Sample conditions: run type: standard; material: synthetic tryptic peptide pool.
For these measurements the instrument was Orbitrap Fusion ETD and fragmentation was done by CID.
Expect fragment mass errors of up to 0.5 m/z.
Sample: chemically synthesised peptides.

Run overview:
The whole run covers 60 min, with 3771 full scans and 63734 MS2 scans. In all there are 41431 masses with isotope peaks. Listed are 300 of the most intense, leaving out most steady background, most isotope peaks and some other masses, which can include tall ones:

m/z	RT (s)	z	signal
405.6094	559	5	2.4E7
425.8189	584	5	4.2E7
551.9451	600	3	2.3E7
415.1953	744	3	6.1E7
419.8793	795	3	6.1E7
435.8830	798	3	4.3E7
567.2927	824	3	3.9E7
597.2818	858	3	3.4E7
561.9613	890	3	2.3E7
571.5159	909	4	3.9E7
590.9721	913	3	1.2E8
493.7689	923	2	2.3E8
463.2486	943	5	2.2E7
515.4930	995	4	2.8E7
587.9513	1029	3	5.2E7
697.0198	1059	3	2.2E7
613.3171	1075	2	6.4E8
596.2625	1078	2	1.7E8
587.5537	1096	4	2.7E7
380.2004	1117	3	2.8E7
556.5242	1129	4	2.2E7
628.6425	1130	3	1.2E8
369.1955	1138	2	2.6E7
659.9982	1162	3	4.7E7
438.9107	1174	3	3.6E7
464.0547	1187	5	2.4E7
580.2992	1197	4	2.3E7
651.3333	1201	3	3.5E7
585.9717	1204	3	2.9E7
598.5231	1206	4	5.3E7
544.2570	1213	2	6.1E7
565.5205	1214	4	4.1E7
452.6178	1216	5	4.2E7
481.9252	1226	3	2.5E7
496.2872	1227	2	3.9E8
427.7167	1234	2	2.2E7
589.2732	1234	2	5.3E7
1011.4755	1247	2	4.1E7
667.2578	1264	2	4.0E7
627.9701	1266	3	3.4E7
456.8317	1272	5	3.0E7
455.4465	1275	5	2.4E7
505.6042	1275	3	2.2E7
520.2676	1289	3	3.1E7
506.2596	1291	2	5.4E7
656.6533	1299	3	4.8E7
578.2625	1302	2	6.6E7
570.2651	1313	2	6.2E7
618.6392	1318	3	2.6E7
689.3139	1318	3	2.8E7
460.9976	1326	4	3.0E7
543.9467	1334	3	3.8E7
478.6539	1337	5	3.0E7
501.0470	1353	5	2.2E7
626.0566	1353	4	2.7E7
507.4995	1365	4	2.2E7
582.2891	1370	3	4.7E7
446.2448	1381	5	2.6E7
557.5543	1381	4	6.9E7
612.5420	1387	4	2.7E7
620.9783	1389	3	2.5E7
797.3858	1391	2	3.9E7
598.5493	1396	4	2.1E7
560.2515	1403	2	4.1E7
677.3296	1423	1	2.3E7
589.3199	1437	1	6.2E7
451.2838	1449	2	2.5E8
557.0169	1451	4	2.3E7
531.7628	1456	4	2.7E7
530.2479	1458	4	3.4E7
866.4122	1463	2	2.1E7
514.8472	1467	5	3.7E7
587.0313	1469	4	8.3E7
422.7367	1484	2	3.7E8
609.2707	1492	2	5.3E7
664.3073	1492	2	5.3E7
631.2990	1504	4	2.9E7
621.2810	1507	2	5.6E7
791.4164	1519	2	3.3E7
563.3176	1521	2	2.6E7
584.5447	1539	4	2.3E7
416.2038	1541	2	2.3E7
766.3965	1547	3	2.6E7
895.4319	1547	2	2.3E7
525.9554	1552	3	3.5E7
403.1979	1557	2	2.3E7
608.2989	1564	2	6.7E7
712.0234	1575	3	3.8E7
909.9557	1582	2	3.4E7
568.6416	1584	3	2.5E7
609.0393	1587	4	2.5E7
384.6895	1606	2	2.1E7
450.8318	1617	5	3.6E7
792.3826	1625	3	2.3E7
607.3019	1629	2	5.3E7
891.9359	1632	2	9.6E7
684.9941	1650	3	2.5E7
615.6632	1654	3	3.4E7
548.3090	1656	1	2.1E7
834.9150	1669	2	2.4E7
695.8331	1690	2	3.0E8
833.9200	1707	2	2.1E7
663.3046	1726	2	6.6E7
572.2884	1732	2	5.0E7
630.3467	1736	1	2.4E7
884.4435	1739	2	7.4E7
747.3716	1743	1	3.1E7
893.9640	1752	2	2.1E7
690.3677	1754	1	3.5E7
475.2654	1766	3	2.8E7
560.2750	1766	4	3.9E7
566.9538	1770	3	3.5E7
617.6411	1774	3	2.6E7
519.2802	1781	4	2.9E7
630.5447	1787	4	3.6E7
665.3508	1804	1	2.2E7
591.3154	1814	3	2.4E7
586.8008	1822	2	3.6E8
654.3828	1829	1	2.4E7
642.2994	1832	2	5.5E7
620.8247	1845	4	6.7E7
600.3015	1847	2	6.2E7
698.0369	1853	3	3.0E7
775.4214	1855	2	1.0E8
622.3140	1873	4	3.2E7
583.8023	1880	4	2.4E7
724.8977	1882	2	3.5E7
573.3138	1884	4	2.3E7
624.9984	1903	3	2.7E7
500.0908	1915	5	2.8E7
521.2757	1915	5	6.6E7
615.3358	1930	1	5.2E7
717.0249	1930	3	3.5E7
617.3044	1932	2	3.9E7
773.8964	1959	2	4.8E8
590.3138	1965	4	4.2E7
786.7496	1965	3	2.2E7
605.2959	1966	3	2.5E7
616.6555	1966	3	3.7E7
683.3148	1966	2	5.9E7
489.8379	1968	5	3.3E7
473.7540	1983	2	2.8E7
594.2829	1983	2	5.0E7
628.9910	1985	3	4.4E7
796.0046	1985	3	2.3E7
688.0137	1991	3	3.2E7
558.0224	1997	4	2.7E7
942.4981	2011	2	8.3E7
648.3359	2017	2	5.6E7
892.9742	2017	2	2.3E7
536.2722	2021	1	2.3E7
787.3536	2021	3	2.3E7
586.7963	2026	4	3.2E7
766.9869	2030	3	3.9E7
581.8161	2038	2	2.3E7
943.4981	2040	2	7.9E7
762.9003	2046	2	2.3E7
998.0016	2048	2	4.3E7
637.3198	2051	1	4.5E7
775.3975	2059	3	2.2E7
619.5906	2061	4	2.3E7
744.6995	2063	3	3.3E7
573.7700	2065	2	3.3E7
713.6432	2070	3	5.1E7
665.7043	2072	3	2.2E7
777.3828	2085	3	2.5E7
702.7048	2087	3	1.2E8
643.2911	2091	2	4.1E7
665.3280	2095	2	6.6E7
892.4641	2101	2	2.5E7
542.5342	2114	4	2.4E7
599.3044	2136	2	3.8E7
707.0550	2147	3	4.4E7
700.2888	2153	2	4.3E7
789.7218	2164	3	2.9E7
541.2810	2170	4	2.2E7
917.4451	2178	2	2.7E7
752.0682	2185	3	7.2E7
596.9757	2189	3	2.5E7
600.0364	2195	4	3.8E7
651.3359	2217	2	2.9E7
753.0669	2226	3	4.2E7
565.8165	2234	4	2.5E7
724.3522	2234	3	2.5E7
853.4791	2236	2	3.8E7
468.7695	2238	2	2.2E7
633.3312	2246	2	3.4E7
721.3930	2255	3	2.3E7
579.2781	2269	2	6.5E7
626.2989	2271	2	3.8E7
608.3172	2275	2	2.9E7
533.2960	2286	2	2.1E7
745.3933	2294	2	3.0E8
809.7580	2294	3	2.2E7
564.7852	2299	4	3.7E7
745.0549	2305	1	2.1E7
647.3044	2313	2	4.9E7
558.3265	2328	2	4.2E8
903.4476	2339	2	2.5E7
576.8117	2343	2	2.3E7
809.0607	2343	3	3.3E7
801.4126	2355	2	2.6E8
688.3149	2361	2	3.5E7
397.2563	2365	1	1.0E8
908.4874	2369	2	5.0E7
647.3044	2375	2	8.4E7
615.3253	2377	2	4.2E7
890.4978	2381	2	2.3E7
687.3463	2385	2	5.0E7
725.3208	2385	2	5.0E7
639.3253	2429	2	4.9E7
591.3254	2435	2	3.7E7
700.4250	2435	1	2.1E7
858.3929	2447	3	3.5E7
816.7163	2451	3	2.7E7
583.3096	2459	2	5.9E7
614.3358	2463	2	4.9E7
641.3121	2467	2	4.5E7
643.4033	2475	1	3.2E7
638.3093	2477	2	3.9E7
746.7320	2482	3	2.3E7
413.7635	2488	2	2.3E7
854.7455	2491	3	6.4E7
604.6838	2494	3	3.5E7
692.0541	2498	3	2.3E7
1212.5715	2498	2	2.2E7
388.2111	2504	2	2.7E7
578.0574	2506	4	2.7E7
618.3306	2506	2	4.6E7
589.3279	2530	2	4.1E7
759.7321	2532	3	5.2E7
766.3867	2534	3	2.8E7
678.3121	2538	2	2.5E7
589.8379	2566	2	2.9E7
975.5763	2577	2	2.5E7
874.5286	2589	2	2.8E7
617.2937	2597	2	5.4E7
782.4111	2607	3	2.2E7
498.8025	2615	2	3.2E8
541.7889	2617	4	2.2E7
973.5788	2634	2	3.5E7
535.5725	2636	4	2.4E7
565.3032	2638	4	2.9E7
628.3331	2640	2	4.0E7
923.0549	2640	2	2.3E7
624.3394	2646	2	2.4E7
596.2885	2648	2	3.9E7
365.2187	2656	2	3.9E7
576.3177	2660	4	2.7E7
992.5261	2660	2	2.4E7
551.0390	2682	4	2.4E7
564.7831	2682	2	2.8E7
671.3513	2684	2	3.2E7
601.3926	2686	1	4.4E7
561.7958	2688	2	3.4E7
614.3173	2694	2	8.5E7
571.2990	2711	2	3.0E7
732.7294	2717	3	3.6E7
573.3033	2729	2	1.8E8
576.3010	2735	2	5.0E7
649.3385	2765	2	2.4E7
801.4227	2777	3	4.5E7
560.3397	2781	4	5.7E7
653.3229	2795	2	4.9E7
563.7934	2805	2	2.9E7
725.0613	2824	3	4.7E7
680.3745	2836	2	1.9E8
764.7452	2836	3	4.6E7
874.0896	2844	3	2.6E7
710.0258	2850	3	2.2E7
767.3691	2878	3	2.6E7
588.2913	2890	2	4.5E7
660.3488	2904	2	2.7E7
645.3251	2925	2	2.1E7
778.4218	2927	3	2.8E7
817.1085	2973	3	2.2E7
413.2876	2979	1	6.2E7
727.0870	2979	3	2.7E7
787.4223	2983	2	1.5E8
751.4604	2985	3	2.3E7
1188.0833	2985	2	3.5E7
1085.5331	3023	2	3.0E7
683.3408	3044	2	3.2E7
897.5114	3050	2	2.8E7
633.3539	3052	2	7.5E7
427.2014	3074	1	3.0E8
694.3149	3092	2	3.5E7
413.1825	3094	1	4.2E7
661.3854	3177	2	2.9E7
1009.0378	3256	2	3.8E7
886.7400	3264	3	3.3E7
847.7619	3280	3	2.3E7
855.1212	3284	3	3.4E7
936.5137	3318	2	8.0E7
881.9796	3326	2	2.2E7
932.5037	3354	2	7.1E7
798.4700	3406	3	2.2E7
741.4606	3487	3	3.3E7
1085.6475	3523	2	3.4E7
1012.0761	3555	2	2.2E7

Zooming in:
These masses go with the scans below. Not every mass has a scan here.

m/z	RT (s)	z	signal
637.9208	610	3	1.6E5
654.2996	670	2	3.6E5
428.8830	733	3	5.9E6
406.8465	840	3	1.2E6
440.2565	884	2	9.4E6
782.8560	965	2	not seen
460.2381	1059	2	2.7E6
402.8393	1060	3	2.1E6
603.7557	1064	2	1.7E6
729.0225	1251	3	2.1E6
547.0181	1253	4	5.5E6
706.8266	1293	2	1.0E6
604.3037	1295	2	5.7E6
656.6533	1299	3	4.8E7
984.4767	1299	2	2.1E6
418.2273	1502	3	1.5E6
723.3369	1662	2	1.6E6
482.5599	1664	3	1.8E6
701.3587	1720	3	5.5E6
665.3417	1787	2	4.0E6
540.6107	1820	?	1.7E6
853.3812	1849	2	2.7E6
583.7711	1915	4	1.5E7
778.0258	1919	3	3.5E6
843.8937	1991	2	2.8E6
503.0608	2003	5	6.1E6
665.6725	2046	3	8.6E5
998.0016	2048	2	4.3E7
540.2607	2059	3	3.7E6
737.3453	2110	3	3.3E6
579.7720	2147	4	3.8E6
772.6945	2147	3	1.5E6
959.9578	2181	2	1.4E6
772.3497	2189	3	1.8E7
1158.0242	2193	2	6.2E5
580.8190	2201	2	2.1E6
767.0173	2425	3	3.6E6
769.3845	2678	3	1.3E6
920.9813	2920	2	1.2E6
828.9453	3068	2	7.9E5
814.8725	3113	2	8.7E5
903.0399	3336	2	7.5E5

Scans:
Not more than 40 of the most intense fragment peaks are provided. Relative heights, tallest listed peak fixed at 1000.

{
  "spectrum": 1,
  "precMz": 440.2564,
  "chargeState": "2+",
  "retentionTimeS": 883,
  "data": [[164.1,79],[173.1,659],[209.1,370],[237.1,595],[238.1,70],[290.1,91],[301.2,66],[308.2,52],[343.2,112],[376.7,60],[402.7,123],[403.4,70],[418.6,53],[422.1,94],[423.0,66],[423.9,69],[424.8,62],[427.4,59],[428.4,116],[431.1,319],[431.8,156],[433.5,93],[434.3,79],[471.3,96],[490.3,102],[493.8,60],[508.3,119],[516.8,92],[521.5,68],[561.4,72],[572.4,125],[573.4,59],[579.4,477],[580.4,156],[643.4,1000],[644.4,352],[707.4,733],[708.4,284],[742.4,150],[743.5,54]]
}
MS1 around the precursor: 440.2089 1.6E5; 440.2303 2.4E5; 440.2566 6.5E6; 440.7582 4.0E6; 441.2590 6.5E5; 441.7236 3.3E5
Assignments: 173.1 y2+ +PG, 301.2 y3+ +K, 572.4 y6+ +SLA, 643.4 y7+ +A, 742.4 y8+ +V, 237.1 b2+ +HV, 308.2 b3+ +A, 508.3 b5+ +SL, 579.4 b6+ +A, 707.4 b7+ +K, 402.7 b8++ +P, 290.1 b3-H2O+, 490.3 b5-H2O+, 561.4 b6-H2O+, 209.1 a2+, 431.1 p-H2O++, 573.4 y6+ M+1, 580.4 b6+ M+1, 644.4 y7+ M+1, 708.4 b7+ M+1, 743.5 y8+ M+1
Call: HVASLAKPG [99%]

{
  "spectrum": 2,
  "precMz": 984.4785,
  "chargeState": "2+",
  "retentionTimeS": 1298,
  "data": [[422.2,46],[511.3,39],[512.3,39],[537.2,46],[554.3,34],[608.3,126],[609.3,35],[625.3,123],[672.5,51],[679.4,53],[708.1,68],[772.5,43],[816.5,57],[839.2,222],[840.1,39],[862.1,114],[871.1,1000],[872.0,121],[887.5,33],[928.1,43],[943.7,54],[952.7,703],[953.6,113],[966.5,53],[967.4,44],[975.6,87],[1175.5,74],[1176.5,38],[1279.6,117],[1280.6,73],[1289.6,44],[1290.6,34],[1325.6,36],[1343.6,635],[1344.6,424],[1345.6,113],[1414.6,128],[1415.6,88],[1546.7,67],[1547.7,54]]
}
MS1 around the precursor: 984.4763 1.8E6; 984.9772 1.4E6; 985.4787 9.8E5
Assignments: 422.2 y4+, 679.4 y7+ +SAV, 816.5 y8+ +H, 887.5 y9+ +A, 1175.5 y12+ +GC[Carbamidomethyl]A, 1343.6 y14+ +PA, 672.5 y14++, 1414.6 y15+ +A, 708.1 y15++, 871.1 y19++, 928.1 y20++ +N, 554.3 b6+, 625.3 b7+ +A, 1289.6 b14+, 1546.7 b17+ +SAV, 1325.6 y14-H2O+, 862.1 y19-H2O++, 537.2 b6-NH3+, 608.3 b7-NH3+, 975.6 p-H2O++, 609.3 b7-NH3+ M+1, 1176.5 y12+ M+1, 1290.6 b14+ M+1, 1344.6 y14+ M+1, 1415.6 y15+ M+1, 1547.7 b17+ M+1
Call: LNPTGAAPAGC[Carbamidomethyl]AAHSAVAM[Oxidation]GK [90%]

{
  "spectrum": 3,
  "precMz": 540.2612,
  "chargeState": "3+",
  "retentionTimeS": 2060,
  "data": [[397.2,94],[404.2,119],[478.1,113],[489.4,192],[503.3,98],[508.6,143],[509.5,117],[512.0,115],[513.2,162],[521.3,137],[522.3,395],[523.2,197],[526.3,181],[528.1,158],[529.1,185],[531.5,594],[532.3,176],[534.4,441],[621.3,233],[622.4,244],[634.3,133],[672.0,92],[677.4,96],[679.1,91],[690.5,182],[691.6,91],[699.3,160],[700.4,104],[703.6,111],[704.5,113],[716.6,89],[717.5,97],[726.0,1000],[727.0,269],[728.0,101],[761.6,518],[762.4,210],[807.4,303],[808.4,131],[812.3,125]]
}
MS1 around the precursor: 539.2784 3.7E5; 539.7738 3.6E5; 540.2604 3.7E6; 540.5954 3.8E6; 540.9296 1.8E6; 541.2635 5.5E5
Assignments: 397.2 y3+ +SYK, 621.3 y5+ +SH, 807.4 y6+ +W, 489.4 y8++ +GL, 690.5 y11++ +LC[Carbamidomethyl]E, 726.0 y12++ +A, 761.6 y13++ +A, 513.2 b5+, 699.3 b7+ +EG, 812.3 b8+ +L, 808.4 y6+ M+1
Call: PAALC[Carbamidomethyl]EGLWSHSYK [99%]

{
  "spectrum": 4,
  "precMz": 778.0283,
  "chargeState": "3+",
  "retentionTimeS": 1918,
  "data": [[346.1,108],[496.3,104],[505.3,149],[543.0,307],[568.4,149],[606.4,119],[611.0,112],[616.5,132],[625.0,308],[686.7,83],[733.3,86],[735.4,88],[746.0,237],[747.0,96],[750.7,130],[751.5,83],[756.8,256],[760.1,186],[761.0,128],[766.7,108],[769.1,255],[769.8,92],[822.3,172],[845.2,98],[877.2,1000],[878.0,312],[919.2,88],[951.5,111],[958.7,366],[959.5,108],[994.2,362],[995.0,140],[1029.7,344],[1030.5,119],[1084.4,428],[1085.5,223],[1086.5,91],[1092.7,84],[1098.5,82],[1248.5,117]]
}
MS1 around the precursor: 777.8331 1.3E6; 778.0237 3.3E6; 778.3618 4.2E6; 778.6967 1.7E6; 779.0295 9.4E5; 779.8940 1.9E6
Assignments: 496.3 y4+, 611.0 y5+ +D, 1084.4 y10+, 543.0 y10++, 760.1 y14++, 877.2 y16++ +PH, 958.7 y17++ +Y, 994.2 y18++ +A, 1029.7 y19++ +A, 686.7 y19+++, 346.1 b3+ +C[Carbamidomethyl]NA, 568.4 b10++, 1248.5 b11+ +L, 625.0 b11++, 919.2 b17++, 1085.5 y10+ M+1
Call: C[Carbamidomethyl]NAAYPHLAHLPSAM[Oxidation]ADSSFR [99%]

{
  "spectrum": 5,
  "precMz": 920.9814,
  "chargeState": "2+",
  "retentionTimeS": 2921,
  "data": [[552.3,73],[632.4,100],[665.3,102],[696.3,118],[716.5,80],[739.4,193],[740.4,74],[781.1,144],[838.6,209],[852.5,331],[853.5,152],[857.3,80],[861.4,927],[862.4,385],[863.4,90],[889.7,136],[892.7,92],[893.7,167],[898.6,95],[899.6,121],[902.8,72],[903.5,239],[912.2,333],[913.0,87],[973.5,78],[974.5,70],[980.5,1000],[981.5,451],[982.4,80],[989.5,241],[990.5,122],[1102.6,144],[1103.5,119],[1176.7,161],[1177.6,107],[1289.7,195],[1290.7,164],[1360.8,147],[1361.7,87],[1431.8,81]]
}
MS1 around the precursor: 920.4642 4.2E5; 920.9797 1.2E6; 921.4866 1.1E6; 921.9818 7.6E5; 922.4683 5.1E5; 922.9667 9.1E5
Assignments: 552.3 y5+, 665.3 y6+ +L, 861.4 y8+ +PV, 989.5 y9+ +Q, 1102.6 y10+ +L, 739.4 b7+, 852.5 b8+ +L, 980.5 b9+ +Q, 1176.7 b11+ +PV, 1289.7 b12+ +L, 1360.8 b13+ +A, 1431.8 b14+ +A, 716.5 b14++, 781.1 b15++ +E, 838.6 b16++ +D, 912.2 p-H2O++, 740.4 b7+ M+1, 853.5 b8+ M+1, 862.4 y8+ M+1, 981.5 b9+ M+1, 990.5 y9+ M+1, 1103.5 y10+ M+1, 1177.6 b11+ M+1, 1290.7 b12+ M+1, 1361.7 b13+ M+1
Call: THTSQAILQPVLAAEDF [99%]

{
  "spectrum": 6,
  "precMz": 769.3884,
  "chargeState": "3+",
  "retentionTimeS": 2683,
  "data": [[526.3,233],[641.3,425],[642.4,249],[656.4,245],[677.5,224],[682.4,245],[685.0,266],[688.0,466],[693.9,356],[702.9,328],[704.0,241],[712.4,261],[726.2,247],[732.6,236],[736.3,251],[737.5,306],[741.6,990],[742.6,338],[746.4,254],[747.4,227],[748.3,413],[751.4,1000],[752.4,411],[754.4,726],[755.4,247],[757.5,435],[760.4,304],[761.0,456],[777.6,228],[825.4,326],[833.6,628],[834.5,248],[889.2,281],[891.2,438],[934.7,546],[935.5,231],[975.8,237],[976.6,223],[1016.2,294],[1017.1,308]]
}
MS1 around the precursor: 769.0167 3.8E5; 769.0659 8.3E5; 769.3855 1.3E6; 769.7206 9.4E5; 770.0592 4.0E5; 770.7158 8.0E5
Assignments: 526.3 y4+, 641.3 y5+ +D, 754.4 y6+ +L, 825.4 y7+ +A, 889.2 y16++, 656.4 b12++, 685.0 b13++ +G, 741.6 b14++ +L, 833.6 b16++ +AL, 891.2 b17++ +D, 934.7 b18++ +S, 736.3 y6-H2O+, 732.6 b14-H2O++, 755.4 y6+ M+1
Call: MEVAVPVKQEAEGLALDSPWH [90%]

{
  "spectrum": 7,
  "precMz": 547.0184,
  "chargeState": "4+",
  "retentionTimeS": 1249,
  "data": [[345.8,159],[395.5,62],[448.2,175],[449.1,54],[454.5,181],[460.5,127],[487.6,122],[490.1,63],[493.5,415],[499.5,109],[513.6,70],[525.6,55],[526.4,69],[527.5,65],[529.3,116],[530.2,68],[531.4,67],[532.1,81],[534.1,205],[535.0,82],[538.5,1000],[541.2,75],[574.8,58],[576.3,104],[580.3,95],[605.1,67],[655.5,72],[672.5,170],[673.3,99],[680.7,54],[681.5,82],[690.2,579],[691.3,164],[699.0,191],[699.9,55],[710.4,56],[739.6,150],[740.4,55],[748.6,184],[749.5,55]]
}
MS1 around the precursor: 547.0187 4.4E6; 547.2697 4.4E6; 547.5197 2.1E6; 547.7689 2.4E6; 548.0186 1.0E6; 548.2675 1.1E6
Assignments: 448.2 y4+, 576.3 y5+ +Q, 690.2 y6+ +N, 345.8 y6++, 605.1 b11++, 655.5 b12++ +T, 699.0 b13++ +S, 748.6 b14++ +V, 499.5 b14+++, 580.3 b16+++ +NQ, 739.6 b14-H2O++, 449.1 y4+ M+1, 691.3 y6+ M+1
Call: QHTGKPESTLETSVNQDTGR [90%]

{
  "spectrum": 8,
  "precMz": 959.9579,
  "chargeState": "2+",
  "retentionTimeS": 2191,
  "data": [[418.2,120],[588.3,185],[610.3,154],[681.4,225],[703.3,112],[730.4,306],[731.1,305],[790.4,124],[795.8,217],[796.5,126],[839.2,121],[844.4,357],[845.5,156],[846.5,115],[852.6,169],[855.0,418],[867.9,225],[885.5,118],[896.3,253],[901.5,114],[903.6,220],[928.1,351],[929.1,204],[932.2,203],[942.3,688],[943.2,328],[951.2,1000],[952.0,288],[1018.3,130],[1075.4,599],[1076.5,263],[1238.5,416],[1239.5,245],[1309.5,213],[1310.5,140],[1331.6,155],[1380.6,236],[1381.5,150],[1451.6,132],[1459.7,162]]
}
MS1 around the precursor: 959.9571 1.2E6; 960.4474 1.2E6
Assignments: 418.2 y3+ +ENR, 588.3 y5+ +GI, 703.3 y6+ +D, 790.4 y7+ +S, 1018.3 y9+ +NN, 1075.4 y10+ +G, 1238.5 y11+ +Y, 1309.5 y12+ +A, 1380.6 y13+ +A, 1451.6 y14+ +A, 855.0 y16++ +AW, 610.3 b6+, 681.4 b7+ +A, 844.4 b8+ +Y, 901.5 b9+ +G, 1331.6 b13+, 951.2 p-H2O++, 845.5 b8+ M+1, 1076.5 y10+ M+1, 1239.5 y11+ M+1, 1310.5 y12+ M+1, 1381.5 y13+ M+1
Call: PIAWAAAYGNNSDGIENR [99%]

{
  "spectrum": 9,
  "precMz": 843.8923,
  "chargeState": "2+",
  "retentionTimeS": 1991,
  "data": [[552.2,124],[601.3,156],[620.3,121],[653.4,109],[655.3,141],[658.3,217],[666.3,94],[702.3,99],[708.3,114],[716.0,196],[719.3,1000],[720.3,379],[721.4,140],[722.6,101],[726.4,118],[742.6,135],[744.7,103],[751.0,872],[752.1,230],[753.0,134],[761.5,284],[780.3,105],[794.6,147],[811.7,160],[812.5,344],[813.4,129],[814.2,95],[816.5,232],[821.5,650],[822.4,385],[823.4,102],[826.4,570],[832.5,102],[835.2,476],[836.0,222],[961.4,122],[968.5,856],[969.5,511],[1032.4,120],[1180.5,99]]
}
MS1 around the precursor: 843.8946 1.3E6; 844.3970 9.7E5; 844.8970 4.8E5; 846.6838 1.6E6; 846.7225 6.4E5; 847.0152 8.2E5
Assignments: 719.3 y7+, 961.4 y9+ +IE, 1032.4 y10+ +A, 751.0 y14++, 655.3 b6+, 726.4 b7+ +A, 968.5 b9+ +IE, 1180.5 b11+ +PD, 761.5 b15++, 708.3 b7-H2O+, 821.5 b8-H2O+, 702.3 y7-NH3+ or y13++, 835.2 p-H2O++, 720.3 y7+ M+1, 822.4 b8-H2O+ M+1, 969.5 b9+ M+1
Call: SVPHYAAIEPDGNGLM[Oxidation] [90%]

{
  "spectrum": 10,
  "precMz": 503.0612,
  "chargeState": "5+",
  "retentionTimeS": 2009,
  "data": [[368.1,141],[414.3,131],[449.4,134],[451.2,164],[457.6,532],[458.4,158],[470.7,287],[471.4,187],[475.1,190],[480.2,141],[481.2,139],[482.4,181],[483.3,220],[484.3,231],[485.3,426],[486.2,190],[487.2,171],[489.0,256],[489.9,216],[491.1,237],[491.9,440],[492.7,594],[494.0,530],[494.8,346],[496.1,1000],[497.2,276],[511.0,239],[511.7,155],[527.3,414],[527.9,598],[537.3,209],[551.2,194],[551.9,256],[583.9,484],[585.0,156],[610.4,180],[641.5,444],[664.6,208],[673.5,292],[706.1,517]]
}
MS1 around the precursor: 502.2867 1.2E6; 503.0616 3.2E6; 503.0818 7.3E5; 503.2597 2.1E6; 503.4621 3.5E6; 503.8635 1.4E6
Assignments: 537.3 y5+, 673.5 y12++, 527.3 b9++, 583.9 b10++ +L, 641.5 b11++ +D, 706.1 b12++ +E
Call: DRPRSVNDLLDETSTFKPGHAR [90%]

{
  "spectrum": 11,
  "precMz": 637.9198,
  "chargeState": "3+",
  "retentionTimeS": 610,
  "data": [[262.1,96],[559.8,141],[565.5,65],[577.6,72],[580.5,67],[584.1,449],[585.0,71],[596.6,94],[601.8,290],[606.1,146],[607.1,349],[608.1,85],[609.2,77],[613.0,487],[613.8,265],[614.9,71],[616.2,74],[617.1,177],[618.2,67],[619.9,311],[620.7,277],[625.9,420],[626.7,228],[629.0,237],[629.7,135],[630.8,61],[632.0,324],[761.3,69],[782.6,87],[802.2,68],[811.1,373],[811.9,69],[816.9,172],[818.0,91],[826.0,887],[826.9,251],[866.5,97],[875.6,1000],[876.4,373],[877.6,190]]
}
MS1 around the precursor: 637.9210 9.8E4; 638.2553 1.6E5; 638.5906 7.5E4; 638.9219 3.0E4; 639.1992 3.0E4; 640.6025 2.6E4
Assignments: 782.6 y16++, 826.0 y17++ +S, 262.1 b2+ +TC[Carbamidomethyl], 761.3 b15++, 811.1 b16++ +V, 875.6 b17++ +E, 584.1 b17+++, 613.0 b18+++ +S, 816.9 y17-H2O++, 629.7 b12-H2O++, 866.5 b17-H2O++, 632.0 p-H2O+++
Call: TC[Carbamidomethyl]SSM[Oxidation]TSHGSSHTSGVESG [90%]

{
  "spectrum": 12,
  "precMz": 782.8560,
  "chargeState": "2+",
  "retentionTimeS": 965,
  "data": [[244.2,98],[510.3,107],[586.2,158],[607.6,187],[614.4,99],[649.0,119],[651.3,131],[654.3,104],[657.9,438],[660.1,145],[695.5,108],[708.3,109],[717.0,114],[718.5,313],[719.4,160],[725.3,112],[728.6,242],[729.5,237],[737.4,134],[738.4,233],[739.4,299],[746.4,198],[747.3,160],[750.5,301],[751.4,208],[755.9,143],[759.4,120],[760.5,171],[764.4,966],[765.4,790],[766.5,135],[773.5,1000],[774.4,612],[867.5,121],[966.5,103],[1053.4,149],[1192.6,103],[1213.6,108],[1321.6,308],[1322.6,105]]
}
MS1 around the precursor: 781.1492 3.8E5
Assignments: 244.2 y2+ +PK, 510.3 y4+ +HE, 739.4 y6+ +TQ, 867.5 y7+ +Q, 966.5 y8+ +V, 1053.4 y9+ +S, 1213.6 y10+ +C[Carbamidomethyl], 607.6 y10++, 657.9 y11++ +T, 1192.6 b10+, 1321.6 b11+ +E, 649.0 y11-H2O++, 773.5 p-H2O++, 1322.6 b11+ M+1
Call: SYTC[Carbamidomethyl]SVQTQHEPK [99%]

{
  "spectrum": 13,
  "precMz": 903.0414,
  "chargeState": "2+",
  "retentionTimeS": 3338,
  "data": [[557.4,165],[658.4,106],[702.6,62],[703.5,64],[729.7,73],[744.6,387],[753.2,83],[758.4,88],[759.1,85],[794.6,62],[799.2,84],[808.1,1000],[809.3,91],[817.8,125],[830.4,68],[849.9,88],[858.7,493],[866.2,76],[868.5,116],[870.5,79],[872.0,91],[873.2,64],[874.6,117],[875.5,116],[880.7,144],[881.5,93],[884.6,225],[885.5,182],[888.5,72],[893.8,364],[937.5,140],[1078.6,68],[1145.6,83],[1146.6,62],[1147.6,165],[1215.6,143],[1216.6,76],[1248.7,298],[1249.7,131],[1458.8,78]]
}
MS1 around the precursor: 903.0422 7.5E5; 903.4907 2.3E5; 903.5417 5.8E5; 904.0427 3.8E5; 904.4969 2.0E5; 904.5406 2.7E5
Assignments: 557.4 y6+, 658.4 y7+ +T, 868.5 y9+ +PI, 1078.6 y11+ +PL, 744.6 y15++, 874.6 y17++ +LF, 937.5 b9+, 1147.6 b11+ +PI, 1248.7 b12+ +T, 1458.8 b14+ +PI, 758.4 b15++ +G, 808.1 b16++ +V, 858.7 b17++ +T, 893.8 p-H2O++, 1249.7 b12+ M+1
Call: GLFPGVRPLPITPIGVTA [99%]

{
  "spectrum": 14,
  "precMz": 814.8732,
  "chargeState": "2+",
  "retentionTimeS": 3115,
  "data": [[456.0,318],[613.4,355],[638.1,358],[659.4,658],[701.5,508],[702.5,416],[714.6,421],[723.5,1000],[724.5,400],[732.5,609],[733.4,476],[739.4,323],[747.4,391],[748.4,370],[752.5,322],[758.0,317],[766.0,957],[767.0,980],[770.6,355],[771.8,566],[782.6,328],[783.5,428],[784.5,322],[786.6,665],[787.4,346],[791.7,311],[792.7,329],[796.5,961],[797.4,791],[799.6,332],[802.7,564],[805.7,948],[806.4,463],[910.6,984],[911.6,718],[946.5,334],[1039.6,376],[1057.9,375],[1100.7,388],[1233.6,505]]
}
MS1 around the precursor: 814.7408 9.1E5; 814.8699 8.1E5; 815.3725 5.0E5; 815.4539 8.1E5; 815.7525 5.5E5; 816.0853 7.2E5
Assignments: none
Call: no reliable match

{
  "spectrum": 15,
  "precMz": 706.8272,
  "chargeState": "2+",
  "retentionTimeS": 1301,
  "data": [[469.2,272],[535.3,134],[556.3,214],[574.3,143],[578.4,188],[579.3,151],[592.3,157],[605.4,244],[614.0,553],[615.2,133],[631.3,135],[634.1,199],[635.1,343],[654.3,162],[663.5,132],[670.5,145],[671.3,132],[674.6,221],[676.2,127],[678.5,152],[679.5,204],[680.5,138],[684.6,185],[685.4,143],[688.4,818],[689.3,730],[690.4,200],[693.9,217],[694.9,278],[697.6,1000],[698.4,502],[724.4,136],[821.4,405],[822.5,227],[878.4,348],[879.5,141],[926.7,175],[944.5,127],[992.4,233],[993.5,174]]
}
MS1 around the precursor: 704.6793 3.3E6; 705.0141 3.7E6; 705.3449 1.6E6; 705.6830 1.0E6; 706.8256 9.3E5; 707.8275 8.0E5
Assignments: 469.2 y4+, 556.3 y5+ +S, 724.4 y7+ +PA, 821.4 y8+ +P, 878.4 y9+ +G, 992.4 y10+ +N, 578.4 y11++ +Y, 614.0 y12++ +A, 663.5 y13++ +V, 535.3 b5+, 592.3 b6+ +G, 944.5 b10+, 574.3 b6-H2O+, 697.6 p-H2O++, 822.5 y8+ M+1, 879.5 y9+ M+1, 993.5 y10+ M+1
Call: SVAYNGPPASPSHE [99%]

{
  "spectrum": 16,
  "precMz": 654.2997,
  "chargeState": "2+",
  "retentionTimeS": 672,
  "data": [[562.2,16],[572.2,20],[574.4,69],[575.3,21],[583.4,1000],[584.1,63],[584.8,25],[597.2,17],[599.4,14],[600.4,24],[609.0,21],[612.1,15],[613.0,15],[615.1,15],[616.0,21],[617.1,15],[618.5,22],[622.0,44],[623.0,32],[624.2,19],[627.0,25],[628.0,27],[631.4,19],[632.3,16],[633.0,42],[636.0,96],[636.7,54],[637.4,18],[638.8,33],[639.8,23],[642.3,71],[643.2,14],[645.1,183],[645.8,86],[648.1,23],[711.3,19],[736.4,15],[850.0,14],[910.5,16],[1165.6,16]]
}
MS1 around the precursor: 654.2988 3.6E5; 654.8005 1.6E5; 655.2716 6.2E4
Assignments: 583.4 y11++, 645.1 p-H2O++
Call: AAPGTAQSDTTC[Carbamidomethyl]K [85%]

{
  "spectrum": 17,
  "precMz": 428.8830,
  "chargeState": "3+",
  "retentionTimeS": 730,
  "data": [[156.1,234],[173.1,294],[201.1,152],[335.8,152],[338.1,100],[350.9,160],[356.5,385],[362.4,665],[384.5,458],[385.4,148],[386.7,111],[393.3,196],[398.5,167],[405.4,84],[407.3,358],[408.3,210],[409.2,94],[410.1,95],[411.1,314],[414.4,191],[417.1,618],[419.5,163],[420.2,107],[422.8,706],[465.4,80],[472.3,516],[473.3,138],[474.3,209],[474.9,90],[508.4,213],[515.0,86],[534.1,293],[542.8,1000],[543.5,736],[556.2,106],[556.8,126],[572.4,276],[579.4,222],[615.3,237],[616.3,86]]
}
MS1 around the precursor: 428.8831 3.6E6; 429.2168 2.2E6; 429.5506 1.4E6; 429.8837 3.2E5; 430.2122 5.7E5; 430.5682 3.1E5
Assignments: 156.1 y1+ +H, 472.3 y4+ +STK, 335.8 y6++ +PT, 474.3 y8++ +YN, 542.8 y9++ +H, 362.4 y9+++, 201.1 b2+ +TV, 338.1 b3+ +H, 615.3 b5+ +YN, 407.3 b7++ +PT, 173.1 a2+, 422.8 p-H2O+++, 473.3 y4+ M+1, 616.3 b5+ M+1
Call: TVHYNPTSTKH [99%]

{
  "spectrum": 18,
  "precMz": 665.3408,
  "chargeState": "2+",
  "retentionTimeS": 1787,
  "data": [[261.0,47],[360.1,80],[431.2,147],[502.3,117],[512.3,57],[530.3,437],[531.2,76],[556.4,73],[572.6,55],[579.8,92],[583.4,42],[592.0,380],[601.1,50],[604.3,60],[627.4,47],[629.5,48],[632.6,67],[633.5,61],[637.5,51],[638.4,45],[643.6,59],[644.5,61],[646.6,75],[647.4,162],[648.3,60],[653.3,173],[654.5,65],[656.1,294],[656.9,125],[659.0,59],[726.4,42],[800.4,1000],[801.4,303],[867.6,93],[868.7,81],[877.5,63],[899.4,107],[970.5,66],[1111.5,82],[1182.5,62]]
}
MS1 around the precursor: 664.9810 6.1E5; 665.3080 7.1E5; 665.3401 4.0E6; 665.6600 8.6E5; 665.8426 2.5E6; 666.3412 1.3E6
Assignments: 604.3 y5+, 800.4 y7+ +PV, 899.4 y8+ +V, 970.5 y9+ +A, 261.0 b2+ +ME, 360.1 b3+ +V, 431.2 b4+ +A, 530.3 b5+ +V, 627.4 b6+ +P, 726.4 b7+ +V, 1111.5 b10+ +KQE, 1182.5 b11+ +A, 592.0 b11++, 512.3 b5-H2O+, 502.3 a5+, 656.1 p-H2O++, 531.2 b5+ M+1, 801.4 y7+ M+1
Call: MEVAVPVKQEAE [99%]

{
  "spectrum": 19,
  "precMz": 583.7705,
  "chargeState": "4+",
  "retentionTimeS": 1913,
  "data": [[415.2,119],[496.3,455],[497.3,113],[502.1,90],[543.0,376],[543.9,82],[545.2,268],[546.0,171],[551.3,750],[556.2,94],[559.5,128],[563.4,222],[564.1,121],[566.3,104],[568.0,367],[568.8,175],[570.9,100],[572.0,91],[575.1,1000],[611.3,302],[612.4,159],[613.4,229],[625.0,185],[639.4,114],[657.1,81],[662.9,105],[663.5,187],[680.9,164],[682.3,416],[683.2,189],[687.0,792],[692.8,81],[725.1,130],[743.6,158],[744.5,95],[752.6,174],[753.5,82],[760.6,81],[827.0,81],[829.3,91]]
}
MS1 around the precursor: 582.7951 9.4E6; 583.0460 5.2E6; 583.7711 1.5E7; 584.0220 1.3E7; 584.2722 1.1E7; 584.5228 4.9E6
Same neutral mass as scan 4, at another charge and at about the same time. The peaks in common include that scan's b10++, b11++, y4+, y5+, y10++ and y19+++.
Assignments: 496.3 y4+, 611.3 y5+ +D, 682.3 y6+ +A, 829.3 y7+ +M[Oxidation], 543.0 y10++ +PSA, 687.0 y19+++, 568.0 b10++, 625.0 b11++ +L, 752.6 b14++ +PSA, 551.3 b15+++ +M[Oxidation], 497.3 y4+ M+1, 612.4 y5+ M+1, 683.2 y6+ M+1
Call: C[Carbamidomethyl]NAAYPHLAHLPSAM[Oxidation]ADSSFR [99%]

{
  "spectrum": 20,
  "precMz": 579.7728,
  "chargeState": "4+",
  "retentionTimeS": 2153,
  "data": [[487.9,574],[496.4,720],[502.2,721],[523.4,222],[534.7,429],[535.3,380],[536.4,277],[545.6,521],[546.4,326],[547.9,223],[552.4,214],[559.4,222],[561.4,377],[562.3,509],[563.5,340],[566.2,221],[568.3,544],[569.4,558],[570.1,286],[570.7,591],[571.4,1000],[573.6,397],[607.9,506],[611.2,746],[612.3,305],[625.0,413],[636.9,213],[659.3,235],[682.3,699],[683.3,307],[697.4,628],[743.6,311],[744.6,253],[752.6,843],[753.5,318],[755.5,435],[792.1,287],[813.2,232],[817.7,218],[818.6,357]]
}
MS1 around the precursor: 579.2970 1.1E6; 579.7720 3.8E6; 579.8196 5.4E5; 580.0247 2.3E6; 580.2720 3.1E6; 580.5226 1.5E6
Compared with scan 19, the neutral mass is about 15.99 Da lighter. Recurring here: scan 19's b10++, b11++, y4+, y5+ and y6+. Moved by the same mass, divided by the ion's charge: that scan's y7+ to 813.2, y10++ to 534.7.
Assignments: 496.4 y4+, 611.2 y5+ +D, 682.3 y6+ +A, 813.2 y7+ +M, 534.7 y10++ +PSA, 568.3 b10++, 625.0 b11++ +L, 636.9 b18+++, 659.3 b6-H2O+, 559.4 b10-H2O++, 612.3 y5+ M+1, 683.3 y6+ M+1
Call: C[Carbamidomethyl]NAAYPHLAHLPSAMADSSFR [90%]

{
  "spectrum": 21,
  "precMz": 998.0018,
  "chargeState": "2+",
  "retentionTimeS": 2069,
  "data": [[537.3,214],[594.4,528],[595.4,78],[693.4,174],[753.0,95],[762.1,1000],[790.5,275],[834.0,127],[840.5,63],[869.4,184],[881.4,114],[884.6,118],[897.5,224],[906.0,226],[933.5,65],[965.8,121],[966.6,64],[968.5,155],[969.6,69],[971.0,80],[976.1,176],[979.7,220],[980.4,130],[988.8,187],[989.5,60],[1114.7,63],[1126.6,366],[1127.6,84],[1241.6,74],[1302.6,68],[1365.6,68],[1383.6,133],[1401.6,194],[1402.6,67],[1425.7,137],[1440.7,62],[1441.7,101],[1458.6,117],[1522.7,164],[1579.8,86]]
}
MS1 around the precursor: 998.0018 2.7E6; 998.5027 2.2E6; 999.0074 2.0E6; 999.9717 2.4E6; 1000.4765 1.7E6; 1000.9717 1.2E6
Assignments: 537.3 y5+, 594.4 y6+ +G, 693.4 y7+ +V, 840.5 y8+ +F, 897.5 y9+ +G, 968.5 y10+ +A, 1126.6 y12+ +GT, 1241.6 y13+ +D, 1425.7 y15+ +PS, 1522.7 y16+ +P, 762.1 y16++, 1579.8 y17+ +G, 790.5 y17++, 834.0 y18++ +S, 906.0 y20++ +GS, 869.4 b10+, 1302.6 b15+, 1401.6 b16+ +V, 1458.6 b17+ +G, 753.0 y16-H2O++, 1383.6 b16-H2O+, 1440.7 b17-H2O+, 988.8 p-H2O++, 595.4 y6+ M+1, 969.6 y10+ M+1, 1127.6 y12+ M+1, 1402.6 b16+ M+1
Call: ALGSSGPPSDGTAGFVGPPAPR [99%]

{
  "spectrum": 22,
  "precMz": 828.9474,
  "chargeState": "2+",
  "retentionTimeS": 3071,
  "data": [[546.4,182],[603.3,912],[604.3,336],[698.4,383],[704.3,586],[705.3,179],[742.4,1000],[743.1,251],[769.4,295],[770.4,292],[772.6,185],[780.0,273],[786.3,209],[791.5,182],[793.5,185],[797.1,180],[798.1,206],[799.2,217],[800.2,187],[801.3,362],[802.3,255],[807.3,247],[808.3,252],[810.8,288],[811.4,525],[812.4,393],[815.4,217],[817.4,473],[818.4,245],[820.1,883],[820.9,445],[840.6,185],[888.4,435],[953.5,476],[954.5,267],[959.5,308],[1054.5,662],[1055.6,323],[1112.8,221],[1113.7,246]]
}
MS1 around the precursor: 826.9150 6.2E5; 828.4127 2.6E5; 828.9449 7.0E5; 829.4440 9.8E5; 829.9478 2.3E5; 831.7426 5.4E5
Assignments: 546.4 y4+, 603.3 y5+ +G, 704.3 y6+ +T, 817.4 y7+ +L, 888.4 y8+ +A, 959.5 y9+ +A, 793.5 y15++, 698.4 b7+, 769.4 b8+ +A, 840.6 b9+ +A, 953.5 b10+ +L, 1054.5 b11+ +T, 820.1 p-H2O++, 604.3 y5+ M+1, 705.3 y6+ M+1, 818.4 y7+ M+1, 954.5 b10+ M+1, 1055.6 b11+ M+1
Call: AVVAEEVAALTGELER [90%]

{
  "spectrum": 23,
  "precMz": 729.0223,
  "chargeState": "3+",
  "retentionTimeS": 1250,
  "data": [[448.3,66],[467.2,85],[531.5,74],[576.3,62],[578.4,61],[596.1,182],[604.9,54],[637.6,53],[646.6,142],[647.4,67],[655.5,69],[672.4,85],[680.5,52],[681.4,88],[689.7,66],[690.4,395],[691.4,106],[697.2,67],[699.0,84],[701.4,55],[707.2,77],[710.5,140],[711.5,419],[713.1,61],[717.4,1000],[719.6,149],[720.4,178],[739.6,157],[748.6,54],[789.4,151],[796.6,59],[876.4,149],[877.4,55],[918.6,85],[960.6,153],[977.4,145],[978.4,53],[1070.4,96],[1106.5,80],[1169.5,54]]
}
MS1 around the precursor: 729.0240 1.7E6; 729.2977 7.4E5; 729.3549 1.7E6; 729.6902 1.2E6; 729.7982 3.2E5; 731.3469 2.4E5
The same neutral mass as scan 7, in a different charge state and at about the same time. Shared peaks include scan 7's b11++, b12++, b13++, b14++, y4+, y5+ and y6+.
Assignments: 448.3 y4+, 576.3 y5+ +Q, 690.4 y6+ +N, 789.4 y7+ +V, 876.4 y8+ +S, 977.4 y9+ +T, 1106.5 y10+ +E, 960.6 y18++, 604.9 b11++, 655.5 b12++ +T, 699.0 b13++ +S, 748.6 b14++ +V, 739.6 b14-H2O++, 691.4 y6+ M+1, 877.4 y8+ M+1, 978.4 y9+ M+1
Call: QHTGKPESTLETSVNQDTGR [90%]

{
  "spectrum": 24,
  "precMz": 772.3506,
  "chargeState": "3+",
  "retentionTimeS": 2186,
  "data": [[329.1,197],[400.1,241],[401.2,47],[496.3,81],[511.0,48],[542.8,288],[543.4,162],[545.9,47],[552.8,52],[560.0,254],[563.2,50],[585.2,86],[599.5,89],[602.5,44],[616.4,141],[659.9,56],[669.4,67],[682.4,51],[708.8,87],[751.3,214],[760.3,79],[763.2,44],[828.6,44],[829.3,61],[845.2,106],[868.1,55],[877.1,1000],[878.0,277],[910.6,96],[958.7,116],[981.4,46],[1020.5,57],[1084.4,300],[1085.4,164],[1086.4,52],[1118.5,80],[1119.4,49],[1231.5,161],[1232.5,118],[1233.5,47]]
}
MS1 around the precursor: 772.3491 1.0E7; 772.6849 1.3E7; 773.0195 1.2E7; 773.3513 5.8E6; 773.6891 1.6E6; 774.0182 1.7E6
Against scan 19, this peptide measures about 17.02 Da lighter. The peaks in common include that scan's y4+, y6+, y7+ and y10++. Moved by the same mass, divided by the ion's charge: scan 19's b10++ to 560.0, b11++ to 616.4.
Assignments: 496.3 y4+, 682.4 y6+ +AD, 829.3 y7+ +M[Oxidation], 1084.4 y10+ +PSA, 542.8 y10++, 599.5 y11++ +L, 828.6 y15++, 552.8 y15+++, 877.1 y16++ +P, 585.2 y16+++, 958.7 y17++ +Y, 329.1 b3+ +C[Pyro-carbamidomethyl]NA, 400.1 b4+ +A, 563.2 b5+ +Y, 981.4 b9+, 1118.5 b10+ +H, 560.0 b10++, 1231.5 b11+ +L, 616.4 b11++, 708.8 b13++ +PS, 910.6 b17++, 1020.5 y19-H2O++, 401.2 b4+ M+1, 1085.4 y10+ M+1, 1119.4 b10+ M+1, 1232.5 b11+ M+1
Call: C[Pyro-carbamidomethyl]NAAYPHLAHLPSAM[Oxidation]ADSSFR [90%]

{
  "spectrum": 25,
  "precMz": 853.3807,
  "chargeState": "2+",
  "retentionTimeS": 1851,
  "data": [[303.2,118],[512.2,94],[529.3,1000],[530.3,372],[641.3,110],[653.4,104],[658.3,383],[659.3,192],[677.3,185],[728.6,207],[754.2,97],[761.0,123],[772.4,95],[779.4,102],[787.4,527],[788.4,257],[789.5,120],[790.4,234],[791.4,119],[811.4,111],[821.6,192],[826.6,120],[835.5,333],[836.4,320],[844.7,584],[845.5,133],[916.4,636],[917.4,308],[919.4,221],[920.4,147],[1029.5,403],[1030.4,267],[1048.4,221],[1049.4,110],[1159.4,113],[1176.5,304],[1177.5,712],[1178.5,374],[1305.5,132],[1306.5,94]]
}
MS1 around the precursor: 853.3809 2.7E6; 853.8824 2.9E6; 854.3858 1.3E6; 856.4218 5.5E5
Assignments: none
Call: no peptide assigned

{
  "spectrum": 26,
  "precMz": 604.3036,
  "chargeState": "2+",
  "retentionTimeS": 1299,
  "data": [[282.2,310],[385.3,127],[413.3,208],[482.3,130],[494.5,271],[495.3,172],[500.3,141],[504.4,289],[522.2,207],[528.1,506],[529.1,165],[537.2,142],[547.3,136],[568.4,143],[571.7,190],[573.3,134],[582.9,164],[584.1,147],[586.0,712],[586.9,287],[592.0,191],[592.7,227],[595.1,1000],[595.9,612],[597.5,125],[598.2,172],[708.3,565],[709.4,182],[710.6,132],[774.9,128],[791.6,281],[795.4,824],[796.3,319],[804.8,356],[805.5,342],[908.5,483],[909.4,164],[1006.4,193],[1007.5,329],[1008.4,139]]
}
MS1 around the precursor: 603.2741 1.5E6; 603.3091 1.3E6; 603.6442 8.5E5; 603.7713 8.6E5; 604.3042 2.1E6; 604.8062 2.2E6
Assignments: 522.2 y5+, 708.3 y7+ +GE, 795.4 y8+ +S, 908.5 y9+ +I, 1007.5 y10+ +V, 504.4 y10++, 413.3 b4+, 500.3 b5+ +S, 282.2 b3-H2O+, 482.3 b5-H2O+, 385.3 a4+, 595.1 p-H2O++, 709.4 y7+ M+1, 796.3 y8+ M+1, 909.4 y9+ M+1, 1008.4 y10+ M+1
Call: VTVISGETGC[Carbamidomethyl]GK [90%]

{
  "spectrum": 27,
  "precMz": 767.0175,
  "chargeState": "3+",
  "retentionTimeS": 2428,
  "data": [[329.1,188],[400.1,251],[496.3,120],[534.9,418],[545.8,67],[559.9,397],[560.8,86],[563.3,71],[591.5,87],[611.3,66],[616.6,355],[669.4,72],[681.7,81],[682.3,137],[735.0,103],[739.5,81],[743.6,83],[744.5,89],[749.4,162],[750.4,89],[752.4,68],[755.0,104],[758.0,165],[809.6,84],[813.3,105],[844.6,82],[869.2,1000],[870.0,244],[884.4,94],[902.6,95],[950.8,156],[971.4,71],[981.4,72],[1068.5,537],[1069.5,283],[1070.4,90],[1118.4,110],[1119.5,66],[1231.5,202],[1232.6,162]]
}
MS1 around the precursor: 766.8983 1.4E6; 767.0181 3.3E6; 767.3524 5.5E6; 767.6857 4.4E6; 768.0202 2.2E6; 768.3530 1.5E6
Against scan 20, the neutral mass is about 17.03 Da lighter. The peaks in common include that scan's y4+, y5+, y6+, y7+ and y10++. Shifted by that mass, divided by the ion's charge: that scan's b10++ to 559.9, b11++ to 616.6.
Assignments: 496.3 y4+, 611.3 y5+ +D, 682.3 y6+ +A, 813.3 y7+ +M, 884.4 y8+ +A, 971.4 y9+ +S, 1068.5 y10+ +P, 534.9 y10++, 591.5 y11++ +L, 869.2 y16++, 950.8 y17++ +Y, 681.7 y19+++ +AA, 329.1 b3+ +C[Carbamidomethyl]N[Ammonia-loss]A, 400.1 b4+ +A, 563.3 b5+ +Y, 981.4 b9+, 1118.4 b10+ +H, 559.9 b10++, 1231.5 b11+ +L, 616.6 b11++, 809.6 b15++, 902.6 b17++ +AD, 735.0 b14-H2O++, 1069.5 y10+ M+1, 1119.5 b10+ M+1, 1232.6 b11+ M+1
Call: C[Carbamidomethyl]N[Ammonia-loss]AAYPHLAHLPSAMADSSFR [70%]

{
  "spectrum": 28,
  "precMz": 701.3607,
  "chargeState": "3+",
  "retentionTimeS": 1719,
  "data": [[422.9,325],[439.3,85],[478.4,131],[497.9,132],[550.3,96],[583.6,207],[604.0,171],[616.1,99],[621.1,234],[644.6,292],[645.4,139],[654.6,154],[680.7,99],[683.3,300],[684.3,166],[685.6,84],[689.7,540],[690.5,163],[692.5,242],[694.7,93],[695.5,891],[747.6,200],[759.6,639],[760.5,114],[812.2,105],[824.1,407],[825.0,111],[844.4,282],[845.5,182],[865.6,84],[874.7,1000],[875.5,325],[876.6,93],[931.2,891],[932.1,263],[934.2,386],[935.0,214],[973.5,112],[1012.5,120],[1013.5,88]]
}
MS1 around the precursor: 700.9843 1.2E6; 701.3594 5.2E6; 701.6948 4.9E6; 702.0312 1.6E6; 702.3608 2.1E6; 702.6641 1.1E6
Assignments: 844.4 y7+, 422.9 y7++, 973.5 y8+ +E, 616.1 y11++ +SAV, 644.6 y12++ +G, 694.7 y13++ +T, 759.6 y14++ +E, 824.1 y15++ +E, 874.7 y16++ +T, 583.6 y16+++, 931.2 y17++ +I, 439.3 b4-NH3+, 1012.5 b10-H2O+, 845.5 y7+ M+1, 1013.5 b10-H2O+ M+1
Call: QIITEETGSAVEPSDEIKR [99%]

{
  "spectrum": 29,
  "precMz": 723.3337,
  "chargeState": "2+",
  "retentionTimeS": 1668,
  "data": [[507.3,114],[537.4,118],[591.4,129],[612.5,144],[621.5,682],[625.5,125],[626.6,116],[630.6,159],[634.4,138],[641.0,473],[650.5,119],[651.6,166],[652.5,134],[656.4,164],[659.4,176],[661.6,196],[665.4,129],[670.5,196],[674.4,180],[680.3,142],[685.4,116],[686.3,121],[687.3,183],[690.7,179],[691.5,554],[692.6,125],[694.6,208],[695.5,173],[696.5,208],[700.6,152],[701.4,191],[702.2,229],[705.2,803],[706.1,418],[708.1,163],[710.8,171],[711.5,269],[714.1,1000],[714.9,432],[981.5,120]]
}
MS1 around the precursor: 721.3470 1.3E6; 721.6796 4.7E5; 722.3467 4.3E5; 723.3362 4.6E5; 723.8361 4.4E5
Assignments: 537.4 y5+, 674.4 y6+ +H, 981.5 y9+ +GHL, 621.5 y11++ +PY, 659.4 b6+, 641.0 b12++, 714.1 p-H2O++
Call: GFPYGHLHASNVM[Oxidation] [99%]

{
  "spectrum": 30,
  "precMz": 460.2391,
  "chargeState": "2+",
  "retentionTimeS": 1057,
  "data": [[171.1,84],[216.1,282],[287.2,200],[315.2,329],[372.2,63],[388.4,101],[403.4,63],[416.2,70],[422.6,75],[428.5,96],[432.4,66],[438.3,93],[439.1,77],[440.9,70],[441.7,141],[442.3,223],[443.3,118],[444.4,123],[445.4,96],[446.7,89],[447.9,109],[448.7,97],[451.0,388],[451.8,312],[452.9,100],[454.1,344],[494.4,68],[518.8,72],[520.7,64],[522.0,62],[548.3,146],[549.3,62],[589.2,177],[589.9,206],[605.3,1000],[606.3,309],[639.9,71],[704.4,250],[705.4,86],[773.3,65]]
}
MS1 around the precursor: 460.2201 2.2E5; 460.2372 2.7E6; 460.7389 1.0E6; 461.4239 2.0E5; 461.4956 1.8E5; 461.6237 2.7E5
Assignments: 548.3 y5+, 605.3 y6+ +G, 704.4 y7+ +V, 388.4 y8++ +A, 216.1 b3+ +SGA, 315.2 b4+ +V, 372.2 b5+ +G, 589.2 b7+ +GC[Carbamidomethyl], 773.3 b9+ +LA, 287.2 a4+, 451.0 p-H2O++, 549.3 y5+ M+1, 606.3 y6+ M+1, 705.4 y7+ M+1
Call: SGAVGGC[Carbamidomethyl]LAK [99%]

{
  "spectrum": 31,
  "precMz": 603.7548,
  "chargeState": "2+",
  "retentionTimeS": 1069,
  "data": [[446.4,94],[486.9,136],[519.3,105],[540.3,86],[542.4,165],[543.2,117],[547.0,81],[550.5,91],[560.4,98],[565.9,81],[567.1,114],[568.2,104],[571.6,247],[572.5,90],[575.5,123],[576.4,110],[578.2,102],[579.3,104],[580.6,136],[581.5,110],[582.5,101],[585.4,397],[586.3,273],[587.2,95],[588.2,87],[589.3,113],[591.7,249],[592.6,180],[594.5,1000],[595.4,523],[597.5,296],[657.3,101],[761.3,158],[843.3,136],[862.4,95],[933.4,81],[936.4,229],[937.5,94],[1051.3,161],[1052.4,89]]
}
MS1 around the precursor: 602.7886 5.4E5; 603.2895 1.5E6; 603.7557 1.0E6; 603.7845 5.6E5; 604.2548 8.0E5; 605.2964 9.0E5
Assignments: 657.3 y5+, 843.3 y7+ +SV, 486.9 y8++ +E, 560.4 y9++ +F, 936.4 b8+, 1051.3 b9+ +D, 594.5 p-H2O++, 937.5 b8+ M+1, 1052.4 b9+ M+1
Call: SFESVDRDDH [99%]

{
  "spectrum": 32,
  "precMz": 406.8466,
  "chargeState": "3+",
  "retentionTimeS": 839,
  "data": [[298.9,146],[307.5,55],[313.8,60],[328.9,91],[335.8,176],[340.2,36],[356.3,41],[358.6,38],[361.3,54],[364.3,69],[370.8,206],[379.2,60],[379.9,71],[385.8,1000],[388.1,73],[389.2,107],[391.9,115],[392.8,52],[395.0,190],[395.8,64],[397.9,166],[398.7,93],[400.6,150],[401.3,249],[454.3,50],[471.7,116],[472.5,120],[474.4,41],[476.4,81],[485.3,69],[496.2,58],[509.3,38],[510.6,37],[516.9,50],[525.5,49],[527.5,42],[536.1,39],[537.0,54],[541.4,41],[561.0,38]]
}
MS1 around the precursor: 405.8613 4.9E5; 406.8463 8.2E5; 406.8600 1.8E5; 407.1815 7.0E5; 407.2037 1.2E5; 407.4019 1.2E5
Assignments: 454.3 y4+, 525.5 y5+ +A, 298.9 y6++ +A, 391.9 y8++ +AD
Call: M[Oxidation]EC[Carbamidomethyl]ADAAHGLK [99%]

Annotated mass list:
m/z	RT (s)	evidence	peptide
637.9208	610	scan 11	TC[Carbamidomethyl]SSM[Oxidation]TSHGSSHTSGVESG
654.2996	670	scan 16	AAPGTAQSDTTC[Carbamidomethyl]K
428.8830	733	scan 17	TVHYNPTSTKH
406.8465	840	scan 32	M[Oxidation]EC[Carbamidomethyl]ADAAHGLK
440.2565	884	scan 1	HVASLAKPG
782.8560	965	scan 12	SYTC[Carbamidomethyl]SVQTQHEPK
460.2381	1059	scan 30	SGAVGGC[Carbamidomethyl]LAK
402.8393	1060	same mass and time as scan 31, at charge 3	SFESVDRDDH
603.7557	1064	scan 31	SFESVDRDDH
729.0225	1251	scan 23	QHTGKPESTLETSVNQDTGR
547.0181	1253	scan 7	QHTGKPESTLETSVNQDTGR
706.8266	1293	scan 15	SVAYNGPPASPSHE
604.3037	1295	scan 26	VTVISGETGC[Carbamidomethyl]GK
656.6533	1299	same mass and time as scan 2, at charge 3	LNPTGAAPAGC[Carbamidomethyl]AAHSAVAM[Oxidation]GK
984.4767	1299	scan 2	LNPTGAAPAGC[Carbamidomethyl]AAHSAVAM[Oxidation]GK
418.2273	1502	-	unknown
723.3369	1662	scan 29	GFPYGHLHASNVM[Oxidation]
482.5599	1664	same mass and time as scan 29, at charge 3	GFPYGHLHASNVM[Oxidation]
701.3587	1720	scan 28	QIITEETGSAVEPSDEIKR
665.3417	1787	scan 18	MEVAVPVKQEAE
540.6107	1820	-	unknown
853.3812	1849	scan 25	unknown
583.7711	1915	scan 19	C[Carbamidomethyl]NAAYPHLAHLPSAM[Oxidation]ADSSFR
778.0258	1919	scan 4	C[Carbamidomethyl]NAAYPHLAHLPSAM[Oxidation]ADSSFR
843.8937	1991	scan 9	SVPHYAAIEPDGNGLM[Oxidation]
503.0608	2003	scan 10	DRPRSVNDLLDETSTFKPGHAR
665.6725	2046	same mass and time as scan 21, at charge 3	ALGSSGPPSDGTAGFVGPPAPR
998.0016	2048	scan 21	ALGSSGPPSDGTAGFVGPPAPR
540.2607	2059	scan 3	PAALC[Carbamidomethyl]EGLWSHSYK
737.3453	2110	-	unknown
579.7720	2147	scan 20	C[Carbamidomethyl]NAAYPHLAHLPSAMADSSFR
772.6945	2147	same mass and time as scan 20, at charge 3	C[Carbamidomethyl]NAAYPHLAHLPSAMADSSFR
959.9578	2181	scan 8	PIAWAAAYGNNSDGIENR
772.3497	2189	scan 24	C[Pyro-carbamidomethyl]NAAYPHLAHLPSAM[Oxidation]ADSSFR
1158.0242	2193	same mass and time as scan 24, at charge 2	C[Pyro-carbamidomethyl]NAAYPHLAHLPSAM[Oxidation]ADSSFR
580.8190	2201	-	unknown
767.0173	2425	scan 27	C[Carbamidomethyl]N[Ammonia-loss]AAYPHLAHLPSAMADSSFR (uncertain)
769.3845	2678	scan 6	MEVAVPVKQEAEGLALDSPWH
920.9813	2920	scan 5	THTSQAILQPVLAAEDF
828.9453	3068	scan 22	AVVAEEVAALTGELER
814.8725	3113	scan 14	unknown
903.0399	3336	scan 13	GLFPGVRPLPITPIGVTA